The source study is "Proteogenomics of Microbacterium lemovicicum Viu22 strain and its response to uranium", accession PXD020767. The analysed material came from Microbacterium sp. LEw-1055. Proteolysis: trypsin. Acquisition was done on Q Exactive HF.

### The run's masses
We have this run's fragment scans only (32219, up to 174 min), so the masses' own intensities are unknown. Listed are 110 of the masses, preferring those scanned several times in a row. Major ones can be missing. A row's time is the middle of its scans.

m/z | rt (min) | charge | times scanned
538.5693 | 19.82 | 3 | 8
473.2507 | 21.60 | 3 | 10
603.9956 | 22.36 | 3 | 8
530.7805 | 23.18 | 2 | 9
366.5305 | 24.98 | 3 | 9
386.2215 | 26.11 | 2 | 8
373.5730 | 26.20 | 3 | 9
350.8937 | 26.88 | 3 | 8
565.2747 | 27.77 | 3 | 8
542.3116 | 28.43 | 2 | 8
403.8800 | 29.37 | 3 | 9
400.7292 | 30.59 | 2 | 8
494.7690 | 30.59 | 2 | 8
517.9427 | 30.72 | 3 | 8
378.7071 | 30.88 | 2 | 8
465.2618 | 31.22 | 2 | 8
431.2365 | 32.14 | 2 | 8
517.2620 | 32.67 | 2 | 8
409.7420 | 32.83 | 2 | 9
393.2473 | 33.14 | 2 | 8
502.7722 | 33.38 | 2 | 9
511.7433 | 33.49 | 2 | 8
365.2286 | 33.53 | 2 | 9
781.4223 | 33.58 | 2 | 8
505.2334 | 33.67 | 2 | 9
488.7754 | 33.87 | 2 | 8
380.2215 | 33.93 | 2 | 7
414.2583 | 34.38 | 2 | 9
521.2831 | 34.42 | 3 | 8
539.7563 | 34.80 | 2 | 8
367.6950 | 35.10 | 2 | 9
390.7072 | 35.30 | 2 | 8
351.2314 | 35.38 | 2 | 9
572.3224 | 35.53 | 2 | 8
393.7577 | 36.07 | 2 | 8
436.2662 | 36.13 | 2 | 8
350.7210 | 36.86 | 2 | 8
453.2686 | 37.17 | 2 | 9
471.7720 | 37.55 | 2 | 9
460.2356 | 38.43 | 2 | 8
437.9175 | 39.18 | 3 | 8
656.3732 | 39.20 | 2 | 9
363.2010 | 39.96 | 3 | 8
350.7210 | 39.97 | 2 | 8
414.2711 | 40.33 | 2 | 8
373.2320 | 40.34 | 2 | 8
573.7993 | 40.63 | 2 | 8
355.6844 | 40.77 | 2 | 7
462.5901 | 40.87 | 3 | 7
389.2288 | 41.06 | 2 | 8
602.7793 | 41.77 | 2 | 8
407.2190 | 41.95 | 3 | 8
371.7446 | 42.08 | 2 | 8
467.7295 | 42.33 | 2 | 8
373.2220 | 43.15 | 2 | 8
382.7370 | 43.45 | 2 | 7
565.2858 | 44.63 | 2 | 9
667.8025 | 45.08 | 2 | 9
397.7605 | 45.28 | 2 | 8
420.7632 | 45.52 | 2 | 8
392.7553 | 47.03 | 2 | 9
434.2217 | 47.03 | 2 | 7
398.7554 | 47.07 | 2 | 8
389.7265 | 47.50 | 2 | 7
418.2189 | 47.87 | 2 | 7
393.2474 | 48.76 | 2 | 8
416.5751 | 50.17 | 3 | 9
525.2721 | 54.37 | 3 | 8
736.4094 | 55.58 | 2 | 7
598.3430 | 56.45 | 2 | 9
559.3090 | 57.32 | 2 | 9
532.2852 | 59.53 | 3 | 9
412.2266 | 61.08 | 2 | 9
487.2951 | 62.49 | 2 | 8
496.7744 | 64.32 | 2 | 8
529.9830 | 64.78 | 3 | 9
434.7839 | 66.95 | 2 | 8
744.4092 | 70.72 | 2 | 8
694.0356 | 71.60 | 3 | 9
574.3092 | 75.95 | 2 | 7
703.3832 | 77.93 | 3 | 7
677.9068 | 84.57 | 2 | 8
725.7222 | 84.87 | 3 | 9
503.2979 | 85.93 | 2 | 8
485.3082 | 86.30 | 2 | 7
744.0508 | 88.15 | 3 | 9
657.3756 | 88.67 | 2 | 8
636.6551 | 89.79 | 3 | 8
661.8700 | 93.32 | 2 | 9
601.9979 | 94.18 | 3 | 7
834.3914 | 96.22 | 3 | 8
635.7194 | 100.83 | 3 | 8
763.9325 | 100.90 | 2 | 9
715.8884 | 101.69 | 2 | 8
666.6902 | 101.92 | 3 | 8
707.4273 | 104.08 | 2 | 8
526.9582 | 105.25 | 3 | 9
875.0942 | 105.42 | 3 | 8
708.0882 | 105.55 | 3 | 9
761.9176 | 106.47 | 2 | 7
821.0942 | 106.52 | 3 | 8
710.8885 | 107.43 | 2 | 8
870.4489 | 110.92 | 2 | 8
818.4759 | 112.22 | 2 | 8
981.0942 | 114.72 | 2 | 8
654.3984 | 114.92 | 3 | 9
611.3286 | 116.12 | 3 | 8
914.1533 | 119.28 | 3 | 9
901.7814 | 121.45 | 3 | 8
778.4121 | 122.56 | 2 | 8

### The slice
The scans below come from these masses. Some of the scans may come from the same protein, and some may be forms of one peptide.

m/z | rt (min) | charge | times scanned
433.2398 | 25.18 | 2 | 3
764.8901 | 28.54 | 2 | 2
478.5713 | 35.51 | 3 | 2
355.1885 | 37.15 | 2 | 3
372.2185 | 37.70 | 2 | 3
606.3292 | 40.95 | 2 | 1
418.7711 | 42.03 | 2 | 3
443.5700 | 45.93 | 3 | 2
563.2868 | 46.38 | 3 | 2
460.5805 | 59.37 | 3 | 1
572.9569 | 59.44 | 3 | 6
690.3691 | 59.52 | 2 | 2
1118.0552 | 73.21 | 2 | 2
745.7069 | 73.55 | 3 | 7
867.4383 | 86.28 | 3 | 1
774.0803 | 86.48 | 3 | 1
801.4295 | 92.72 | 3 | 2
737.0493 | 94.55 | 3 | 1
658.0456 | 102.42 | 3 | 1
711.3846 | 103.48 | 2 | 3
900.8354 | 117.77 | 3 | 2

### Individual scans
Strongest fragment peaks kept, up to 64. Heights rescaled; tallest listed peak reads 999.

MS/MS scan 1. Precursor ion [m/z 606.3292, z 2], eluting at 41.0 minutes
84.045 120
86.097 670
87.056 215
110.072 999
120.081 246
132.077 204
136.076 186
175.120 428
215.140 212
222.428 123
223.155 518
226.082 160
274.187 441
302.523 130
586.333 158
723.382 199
Candidates: {"ELFVHPNTVR": 0.90}
From: Helix-turn-helix domain-containing protein (PWF71_07525, A0AAJ6ARS0, Microbacterium maritypicum)
Interpreted peaks:
84.045 120 imm E-H2O
86.097 670 imm L/I
87.056 215 imm N
110.072 999 imm H
120.081 246 imm F
132.077 204 unassigned
136.076 186 unassigned
175.120 428 y1
215.140 212 a2
222.428 123 unassigned
223.155 518 unassigned
226.082 160 unassigned
274.187 441 y2
302.523 130 unassigned
586.333 158 y5
723.382 199 b6

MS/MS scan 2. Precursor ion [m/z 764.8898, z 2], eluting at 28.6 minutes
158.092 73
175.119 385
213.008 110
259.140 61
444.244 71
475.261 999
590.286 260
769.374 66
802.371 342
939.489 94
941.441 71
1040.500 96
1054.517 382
Candidates: {"IGDSVVRPDDAQTR": 0.90}
From: Large ribosomal subunit protein uL30 (rpmD, A0A147F4V7, Microbacterium testaceum)
Interpreted peaks:
158.092 73 y1-NH3
175.119 385 y1
213.008 110 unassigned
259.140 61 y2-NH3
444.244 71 unassigned
475.261 999 y4
590.286 260 y5
769.374 66 unassigned
802.371 342 y7
939.489 94 b9
941.441 71 y8-NH3
1040.500 96 y9-NH3
1054.517 382 b10

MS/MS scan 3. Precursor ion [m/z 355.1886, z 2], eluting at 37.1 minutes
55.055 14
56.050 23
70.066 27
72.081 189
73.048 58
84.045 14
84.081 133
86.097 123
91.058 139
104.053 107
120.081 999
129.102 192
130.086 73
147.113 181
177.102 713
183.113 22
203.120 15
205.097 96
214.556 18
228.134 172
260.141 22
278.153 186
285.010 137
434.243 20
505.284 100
Candidates: {"GFAGVMK": 0.99}
From: Large ribosomal subunit protein uL3 (rplC, A0AAJ5V914, Microbacterium maritypicum)
Interpreted peaks:
55.055 14 unassigned
56.050 23 unassigned
70.066 27 unassigned
72.081 189 imm V
73.048 58 unassigned
84.045 14 unassigned
84.081 133 imm K-NH3
86.097 123 unassigned
91.058 139 unassigned
104.053 107 imm M
120.081 999 imm F
129.102 192 y1-H2O
130.086 73 y1-NH3
147.113 181 y1
177.102 713 a2
183.113 22 unassigned
203.120 15 unassigned
205.097 96 b2
214.556 18 unassigned
228.134 172 internal AGV
260.141 22 y2-H2O
278.153 186 y2
285.010 137 unassigned
434.243 20 y4
505.284 100 y5

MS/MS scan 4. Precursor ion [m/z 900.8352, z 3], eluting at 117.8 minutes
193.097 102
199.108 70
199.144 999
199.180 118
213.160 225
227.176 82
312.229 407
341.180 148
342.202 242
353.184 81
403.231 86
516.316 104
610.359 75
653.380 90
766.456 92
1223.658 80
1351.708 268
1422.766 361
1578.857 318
Candidates: {"VVILDEPTAALGVAQTEQVLHLVER": 0.90}
Interpreted peaks:
193.097 102 unassigned
199.108 70 internal PT
199.144 999 b2
199.180 118 internal IL-CO
213.160 225 internal VI
227.176 82 internal IL
312.229 407 b3
341.180 148 internal PTAA
342.202 242 internal ILD
353.184 81 unassigned
403.231 86 y3
516.316 104 y4
610.359 75 unassigned
653.380 90 y5
766.456 92 y6
1223.658 80 y10
1351.708 268 y11
1422.766 361 y12
1578.857 318 b16

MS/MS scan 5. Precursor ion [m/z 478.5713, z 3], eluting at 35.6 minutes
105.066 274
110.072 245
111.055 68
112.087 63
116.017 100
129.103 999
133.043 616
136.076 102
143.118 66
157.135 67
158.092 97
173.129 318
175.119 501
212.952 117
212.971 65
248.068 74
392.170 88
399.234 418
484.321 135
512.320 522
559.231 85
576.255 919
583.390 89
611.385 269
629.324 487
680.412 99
Candidates: {"RLEIVSC(cam)PSC(cam)GR": 0.99}
Interpreted peaks:
105.066 274 unassigned
110.072 245 unassigned
111.055 68 unassigned
112.087 63 imm R-NH3
116.017 100 unassigned
129.103 999 unassigned
133.043 616 imm C(cam)
136.076 102 unassigned
143.118 66 unassigned
157.135 67 unassigned
158.092 97 y1-NH3
173.129 318 unassigned
175.119 501 y1
212.952 117 unassigned
212.971 65 unassigned
248.068 74 internal SC(cam)
392.170 88 y3
399.234 418 b3
484.321 135 a4
512.320 522 b4
559.231 85 y5-NH3
576.255 919 y5
583.390 89 a5
611.385 269 b5
629.324 487 unassigned
680.412 99 b6-H2O

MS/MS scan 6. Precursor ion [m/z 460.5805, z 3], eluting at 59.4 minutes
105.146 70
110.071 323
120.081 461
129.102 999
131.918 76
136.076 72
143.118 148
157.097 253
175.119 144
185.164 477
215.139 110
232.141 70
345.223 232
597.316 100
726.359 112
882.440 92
Candidates: {"GVVIEGVEHDLGR": 0.99}
Interpreted peaks:
105.146 70 unassigned
110.071 323 imm H
120.081 461 unassigned
129.102 999 a2
131.918 76 unassigned
136.076 72 unassigned
143.118 148 unassigned
157.097 253 b2
175.119 144 y1
185.164 477 unassigned
215.139 110 unassigned
232.141 70 y2
345.223 232 y3
597.316 100 y5
726.359 112 y6
882.440 92 y8

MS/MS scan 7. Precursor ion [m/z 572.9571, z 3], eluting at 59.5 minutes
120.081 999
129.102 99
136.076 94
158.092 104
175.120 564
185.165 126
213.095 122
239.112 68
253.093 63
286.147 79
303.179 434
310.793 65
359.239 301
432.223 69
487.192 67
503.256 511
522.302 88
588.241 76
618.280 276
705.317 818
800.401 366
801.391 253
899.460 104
Candidates: {"LVTHAYDVLSDAEQR": 0.98}
Interpreted peaks:
120.081 999 unassigned
129.102 99 unassigned
136.076 94 imm Y
158.092 104 y1-NH3
175.120 564 y1
185.165 126 a2
213.095 122 unassigned
239.112 68 internal TH
253.093 63 unassigned
286.147 79 y2-NH3
303.179 434 y2
310.793 65 unassigned
359.239 301 unassigned
432.223 69 y3
487.192 67 internal HAYD
503.256 511 y4
522.302 88 b5
588.241 76 unassigned
618.280 276 y5
705.317 818 y6
800.401 366 b7
801.391 253 unassigned
899.460 104 b8

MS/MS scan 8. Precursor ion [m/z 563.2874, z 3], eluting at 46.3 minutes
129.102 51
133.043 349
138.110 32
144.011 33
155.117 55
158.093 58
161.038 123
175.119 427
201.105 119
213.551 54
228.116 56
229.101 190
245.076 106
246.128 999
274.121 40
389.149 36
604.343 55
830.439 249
Candidates: {"C(cam)LDEALRPESTAAVR": 0.90}
Interpreted peaks:
129.102 51 unassigned
133.043 349 a1
138.110 32 unassigned
144.011 33 unassigned
155.117 55 unassigned
158.093 58 y1-NH3
161.038 123 unassigned
175.119 427 y1
201.105 119 unassigned
213.551 54 unassigned
228.116 56 unassigned
229.101 190 unassigned
245.076 106 internal DE
246.128 999 a2
274.121 40 b2
389.149 36 b3
604.343 55 y6
830.439 249 y8

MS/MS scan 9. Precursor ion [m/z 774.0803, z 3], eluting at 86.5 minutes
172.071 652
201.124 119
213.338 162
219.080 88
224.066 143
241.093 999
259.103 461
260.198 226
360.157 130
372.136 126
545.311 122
Candidates: {"NGSMLDIVTQVRPHNIGPMLK": 0.60}
From: Probable malate:quinone oxidoreductase (mqo, A0A4Y3QKY4, Microbacterium testaceum), if the peptide is right
Interpreted peaks:
172.071 652 b2
201.124 119 internal VT
213.338 162 unassigned
219.080 88 internal SM
224.066 143 unassigned
241.093 999 b3-H2O
259.103 461 b3
260.198 226 y2
360.157 130 internal MLD
372.136 126 b4-H2O
545.311 122 y5

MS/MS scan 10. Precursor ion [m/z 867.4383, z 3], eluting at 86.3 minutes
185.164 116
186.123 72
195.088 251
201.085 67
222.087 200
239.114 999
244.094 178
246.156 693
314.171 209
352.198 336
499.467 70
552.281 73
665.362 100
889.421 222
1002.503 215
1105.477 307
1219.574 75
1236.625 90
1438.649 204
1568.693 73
Candidates: not identified

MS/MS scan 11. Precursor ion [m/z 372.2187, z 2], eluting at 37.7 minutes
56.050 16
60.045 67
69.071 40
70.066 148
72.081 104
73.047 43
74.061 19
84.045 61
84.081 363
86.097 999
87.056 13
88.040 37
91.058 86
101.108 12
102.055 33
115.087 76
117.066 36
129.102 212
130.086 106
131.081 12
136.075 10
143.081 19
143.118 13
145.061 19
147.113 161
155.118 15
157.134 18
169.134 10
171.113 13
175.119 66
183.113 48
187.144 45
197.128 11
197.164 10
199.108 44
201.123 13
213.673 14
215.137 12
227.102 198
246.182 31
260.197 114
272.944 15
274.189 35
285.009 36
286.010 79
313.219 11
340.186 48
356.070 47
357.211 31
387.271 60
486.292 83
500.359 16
Candidates: {"SGIPEIK": 0.90}
From: Probable malate:quinone oxidoreductase (mqo, A0A4Y3QKY4, Microbacterium testaceum)
Interpreted peaks:
56.050 16 unassigned
60.045 67 a1
69.071 40 unassigned
70.066 148 imm P
72.081 104 unassigned
73.047 43 unassigned
74.061 19 unassigned
84.045 61 imm E-H2O
84.081 363 imm K-NH3
86.097 999 imm L/I
87.056 13 unassigned
88.040 37 unassigned
91.058 86 unassigned
101.108 12 imm K
102.055 33 imm E
115.087 76 unassigned
117.066 36 a2
129.102 212 y1-H2O
130.086 106 y1-NH3
131.081 12 unassigned
136.075 10 unassigned
143.081 19 unassigned
143.118 13 internal GI-CO
145.061 19 b2
147.113 161 y1
155.118 15 unassigned
157.134 18 unassigned
169.134 10 unassigned
171.113 13 internal GI
175.119 66 unassigned
183.113 48 unassigned
187.144 45 unassigned
197.128 11 unassigned
197.164 10 unassigned
199.108 44 internal PE-CO
201.123 13 unassigned
213.673 14 unassigned
215.137 12 unassigned
227.102 198 internal PE
246.182 31 unassigned
260.197 114 y2
272.944 15 unassigned
274.189 35 unassigned
285.009 36 unassigned
286.010 79 unassigned
313.219 11 unassigned
340.186 48 internal IPE
356.070 47 unassigned
357.211 31 unassigned
387.271 60 unassigned
486.292 83 y4
500.359 16 unassigned

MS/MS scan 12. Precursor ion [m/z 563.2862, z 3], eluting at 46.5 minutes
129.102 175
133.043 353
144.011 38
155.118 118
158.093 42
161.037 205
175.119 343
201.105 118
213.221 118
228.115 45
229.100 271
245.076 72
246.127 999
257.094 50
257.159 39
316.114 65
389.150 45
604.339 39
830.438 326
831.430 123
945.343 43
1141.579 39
The same precursor as scan 8 and at about the same time. Recurring here: scan 8's b3, y1, y6 and y8.
Candidates: {"C(cam)LDEALRPESTAAVR": 0.90}
Interpreted peaks:
129.102 175 unassigned
133.043 353 a1
144.011 38 unassigned
155.118 118 unassigned
158.093 42 y1-NH3
161.037 205 unassigned
175.119 343 y1
201.105 118 unassigned
213.221 118 unassigned
228.115 45 unassigned
229.100 271 unassigned
245.076 72 internal DE
246.127 999 a2
257.094 50 unassigned
257.159 39 y2-NH3
316.114 65 internal DEA
389.150 45 b3
604.339 39 y6
830.438 326 y8
831.430 123 unassigned
945.343 43 unassigned
1141.579 39 unassigned

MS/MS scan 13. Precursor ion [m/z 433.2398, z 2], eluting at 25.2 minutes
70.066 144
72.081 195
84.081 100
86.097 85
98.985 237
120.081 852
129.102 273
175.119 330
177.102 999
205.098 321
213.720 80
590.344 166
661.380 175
Compared with scan 3, this peptide measures about 156.10 Da heavier. The peaks in common include scan 3's b2. Shifted by that mass: that scan's y4 to 590.344 (y5 here), y5 to 661.380 (y6 here).
Candidates: {"GFAGVMKR": 0.75}
From: Large ribosomal subunit protein uL3 (rplC, A0AAJ5V914, Microbacterium maritypicum), if the peptide is right
Interpreted peaks:
70.066 144 unassigned
72.081 195 imm V
84.081 100 imm K-NH3
86.097 85 unassigned
98.985 237 unassigned
120.081 852 imm F
129.102 273 unassigned
175.119 330 y1
177.102 999 a2
205.098 321 b2
213.720 80 unassigned
590.344 166 y5
661.380 175 y6

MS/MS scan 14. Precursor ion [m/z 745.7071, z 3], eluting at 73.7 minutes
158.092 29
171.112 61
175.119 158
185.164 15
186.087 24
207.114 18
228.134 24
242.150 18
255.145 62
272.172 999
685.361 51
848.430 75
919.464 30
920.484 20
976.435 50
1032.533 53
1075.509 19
Candidates: {"TPEKDGYNAVQIAYGQIDPR": 0.90}
From: Large ribosomal subunit protein uL3 (rplC, A0AAJ5V914, Microbacterium maritypicum)
Interpreted peaks:
158.092 29 y1-NH3
171.112 61 a2
175.119 158 y1
185.164 15 unassigned
186.087 24 internal NA
207.114 18 unassigned
228.134 24 internal VQ
242.150 18 internal QI
255.145 62 y2-NH3
272.172 999 y2
685.361 51 y6
848.430 75 y7
919.464 30 y8
920.484 20 unassigned
976.435 50 b9
1032.533 53 y9
1075.509 19 b10

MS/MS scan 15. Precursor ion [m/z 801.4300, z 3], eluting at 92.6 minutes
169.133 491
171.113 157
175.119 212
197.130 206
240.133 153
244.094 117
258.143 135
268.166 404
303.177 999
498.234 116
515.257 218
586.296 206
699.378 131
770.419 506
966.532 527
Candidates: {"LGSVAQELLHSSDVPVALAPDGAR": 0.90}
Interpreted peaks:
169.133 491 internal VP-CO
171.113 157 b2
175.119 212 y1
197.130 206 internal VP
240.133 153 b3-H2O
244.094 117 internal DGA
258.143 135 b3
268.166 404 internal PVA
303.177 999 y3
498.234 116 y5-NH3
515.257 218 y5
586.296 206 y6
699.378 131 y7
770.419 506 y8
966.532 527 y10

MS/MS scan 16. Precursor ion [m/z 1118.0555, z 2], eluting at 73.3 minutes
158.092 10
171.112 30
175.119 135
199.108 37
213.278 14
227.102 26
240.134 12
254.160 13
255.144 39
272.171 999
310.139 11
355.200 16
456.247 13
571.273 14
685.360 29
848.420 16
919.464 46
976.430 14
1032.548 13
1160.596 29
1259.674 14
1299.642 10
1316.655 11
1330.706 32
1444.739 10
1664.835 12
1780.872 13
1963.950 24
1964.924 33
Same neutral mass as scan 14, in a different charge state and at about the same time. Shared peaks include scan 14's b9, y1, y2, y6, y7, y8 and y9.
Candidates: {"TPEKDGYNAVQIAYGQIDPR": 0.99}
From: Large ribosomal subunit protein uL3 (rplC, A0AAJ5V914, Microbacterium maritypicum)
Interpreted peaks:
158.092 10 y1-NH3
171.112 30 a2
175.119 135 y1
199.108 37 b2
213.278 14 unassigned
227.102 26 internal PE
240.134 12 unassigned
254.160 13 y2-H2O
255.144 39 y2-NH3
272.171 999 y2
310.139 11 b3-H2O
355.200 16 internal PEK
456.247 13 b4
571.273 14 b5
685.360 29 y6
848.420 16 y7
919.464 46 y8
976.430 14 b9
1032.548 13 y9
1160.596 29 y10
1259.674 14 y11
1299.642 10 b12-NH3
1316.655 11 b12
1330.706 32 y12
1444.739 10 y13
1664.835 12 y15
1780.872 13 unassigned
1963.950 24 b18
1964.924 33 unassigned

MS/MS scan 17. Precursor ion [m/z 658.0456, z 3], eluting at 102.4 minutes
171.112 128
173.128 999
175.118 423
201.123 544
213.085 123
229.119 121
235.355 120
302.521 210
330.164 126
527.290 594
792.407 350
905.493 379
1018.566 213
Candidates: {"LGVETLDLLILHQPAPSR": 0.90}
Interpreted peaks:
171.112 128 b2
173.128 999 unassigned
175.118 423 y1
201.123 544 internal VE-CO
213.085 123 unassigned
229.119 121 internal VE
235.355 120 unassigned
302.521 210 unassigned
330.164 126 internal VET
527.290 594 y5
792.407 350 y7
905.493 379 y8
1018.566 213 y9

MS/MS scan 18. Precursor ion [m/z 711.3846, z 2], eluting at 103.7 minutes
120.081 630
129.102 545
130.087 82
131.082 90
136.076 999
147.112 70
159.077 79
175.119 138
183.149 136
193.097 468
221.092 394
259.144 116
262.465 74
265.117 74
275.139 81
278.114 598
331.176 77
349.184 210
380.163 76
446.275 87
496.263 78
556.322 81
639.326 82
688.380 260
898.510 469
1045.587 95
Candidates: {"GYGVFPIGGQWLK": 0.99}
From: Probable malate:quinone oxidoreductase (mqo, A0A4Y3QKY4, Microbacterium testaceum)
Interpreted peaks:
120.081 630 imm F
129.102 545 y1-H2O
130.087 82 y1-NH3
131.082 90 unassigned
136.076 999 imm Y
147.112 70 y1
159.077 79 unassigned
175.119 138 unassigned
183.149 136 unassigned
193.097 468 a2
221.092 394 b2
259.144 116 unassigned
262.465 74 unassigned
265.117 74 unassigned
275.139 81 unassigned
278.114 598 b3
331.176 77 unassigned
349.184 210 unassigned
380.163 76 unassigned
446.275 87 y3
496.263 78 unassigned
556.322 81 y4-H2O
639.326 82 internal PIGGQW
688.380 260 y6
898.510 469 y8
1045.587 95 y9

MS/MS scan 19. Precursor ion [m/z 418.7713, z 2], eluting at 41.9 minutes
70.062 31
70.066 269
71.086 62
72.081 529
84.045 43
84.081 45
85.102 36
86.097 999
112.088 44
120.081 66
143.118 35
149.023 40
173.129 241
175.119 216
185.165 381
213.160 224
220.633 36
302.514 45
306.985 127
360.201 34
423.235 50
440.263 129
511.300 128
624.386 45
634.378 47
Candidates: {"VLIAPPAR": 0.98}
Interpreted peaks:
70.062 31 unassigned
70.066 269 imm P
71.086 62 unassigned
72.081 529 imm V
84.045 43 unassigned
84.081 45 unassigned
85.102 36 unassigned
86.097 999 imm L/I
112.088 44 imm R-NH3
120.081 66 unassigned
143.118 35 unassigned
149.023 40 unassigned
173.129 241 unassigned
175.119 216 y1
185.165 381 a2
213.160 224 b2
220.633 36 y4++
302.514 45 unassigned
306.985 127 unassigned
360.201 34 unassigned
423.235 50 y4-NH3
440.263 129 y4
511.300 128 y5
624.386 45 y6
634.378 47 unassigned

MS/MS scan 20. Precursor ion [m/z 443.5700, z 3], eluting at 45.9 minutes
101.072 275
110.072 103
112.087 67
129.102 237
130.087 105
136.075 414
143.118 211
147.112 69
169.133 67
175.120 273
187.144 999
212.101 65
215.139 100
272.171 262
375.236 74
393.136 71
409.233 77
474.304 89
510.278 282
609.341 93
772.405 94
Candidates: {"TIINDYVTHPR": 0.99}
Interpreted peaks:
101.072 275 unassigned
110.072 103 imm H
112.087 67 imm R-NH3
129.102 237 unassigned
130.087 105 unassigned
136.075 414 imm Y
143.118 211 unassigned
147.112 69 unassigned
169.133 67 unassigned
175.120 273 y1
187.144 999 a2
212.101 65 unassigned
215.139 100 b2
272.171 262 y2
375.236 74 unassigned
393.136 71 unassigned
409.233 77 y3
474.304 89 unassigned
510.278 282 y4
609.341 93 y5
772.405 94 y6

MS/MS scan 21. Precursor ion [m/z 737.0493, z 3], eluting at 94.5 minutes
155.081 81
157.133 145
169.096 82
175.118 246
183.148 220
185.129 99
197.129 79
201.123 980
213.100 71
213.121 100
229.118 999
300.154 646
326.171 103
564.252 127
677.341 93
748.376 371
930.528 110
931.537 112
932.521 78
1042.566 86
Candidates: {"IDASSAGPVPLDGPAIALC(cam)TAGR": 0.90}
Interpreted peaks:
155.081 81 internal GP
157.133 145 internal AI-CO
169.096 82 internal PA
175.118 246 y1
183.148 220 unassigned
185.129 99 internal AI
197.129 79 internal PV
201.123 980 a2
213.100 71 unassigned
213.121 100 unassigned
229.118 999 b2
300.154 646 b3
326.171 103 internal PLD
564.252 127 y5
677.341 93 y6
748.376 371 y7
930.528 110 unassigned
931.537 112 unassigned
932.521 78 unassigned
1042.566 86 unassigned

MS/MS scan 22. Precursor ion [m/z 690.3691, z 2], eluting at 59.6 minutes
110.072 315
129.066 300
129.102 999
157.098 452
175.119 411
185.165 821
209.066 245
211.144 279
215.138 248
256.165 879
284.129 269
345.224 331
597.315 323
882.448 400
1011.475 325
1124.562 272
The same neutral mass as scan 6, in a different charge state and at about the same time. Shared peaks include that scan's b2, y1, y3, y5 and y8.
Candidates: {"GVVIEGVEHDLGR": 0.99}
Interpreted peaks:
110.072 315 imm H
129.066 300 unassigned
129.102 999 a2
157.098 452 b2
175.119 411 y1
185.165 821 unassigned
209.066 245 unassigned
211.144 279 unassigned
215.138 248 unassigned
256.165 879 b3
284.129 269 unassigned
345.224 331 y3
597.315 323 y5
882.448 400 y8
1011.475 325 y9
1124.562 272 y10

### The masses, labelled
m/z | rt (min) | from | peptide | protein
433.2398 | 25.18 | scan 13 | GFAGVMKR (uncertain) | rplC, if the peptide is right
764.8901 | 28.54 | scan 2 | IGDSVVRPDDAQTR | rpmD
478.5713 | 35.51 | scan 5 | RLEIVSC(cam)PSC(cam)GR | -
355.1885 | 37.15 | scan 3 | GFAGVMK | rplC
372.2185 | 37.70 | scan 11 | SGIPEIK | mqo
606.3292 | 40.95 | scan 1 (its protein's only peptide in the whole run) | ELFVHPNTVR | Helix-turn-helix domain-containing protein (A0AAJ6ARS0) (rests on one peptide)
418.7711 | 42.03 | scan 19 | VLIAPPAR | -
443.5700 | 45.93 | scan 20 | TIINDYVTHPR | -
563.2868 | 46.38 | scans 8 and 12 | C(cam)LDEALRPESTAAVR | -
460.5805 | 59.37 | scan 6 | GVVIEGVEHDLGR | -
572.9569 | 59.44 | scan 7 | LVTHAYDVLSDAEQR | -
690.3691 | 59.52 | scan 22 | GVVIEGVEHDLGR | -
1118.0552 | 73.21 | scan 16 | TPEKDGYNAVQIAYGQIDPR | rplC
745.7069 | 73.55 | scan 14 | TPEKDGYNAVQIAYGQIDPR | rplC
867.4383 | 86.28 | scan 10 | unlabelled | -
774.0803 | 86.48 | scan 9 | NGSMLDIVTQVRPHNIGPMLK (uncertain) | mqo, if the peptide is right
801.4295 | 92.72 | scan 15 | LGSVAQELLHSSDVPVALAPDGAR | -
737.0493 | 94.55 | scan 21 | IDASSAGPVPLDGPAIALC(cam)TAGR | -
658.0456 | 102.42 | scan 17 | LGVETLDLLILHQPAPSR | -
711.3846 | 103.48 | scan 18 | GYGVFPIGGQWLK | mqo
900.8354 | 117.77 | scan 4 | VVILDEPTAALGVAQTEQVLHLVER | -

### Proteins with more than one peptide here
- Scans 3, 14 and 16: 2 peptides of Large ribosomal subunit protein uL3 (rplC, A0AAJ5V914, Microbacterium maritypicum). These scans cover residues 47-66 and 126-132 of its 219 residues. Scan 13 may belong here too.
- Scans 11 and 18: 2 peptides of Probable malate:quinone oxidoreductase (mqo, A0A4Y3QKY4, Microbacterium testaceum). These scans cover residues 251-270 of its 490 residues. Scan 9 may belong here too.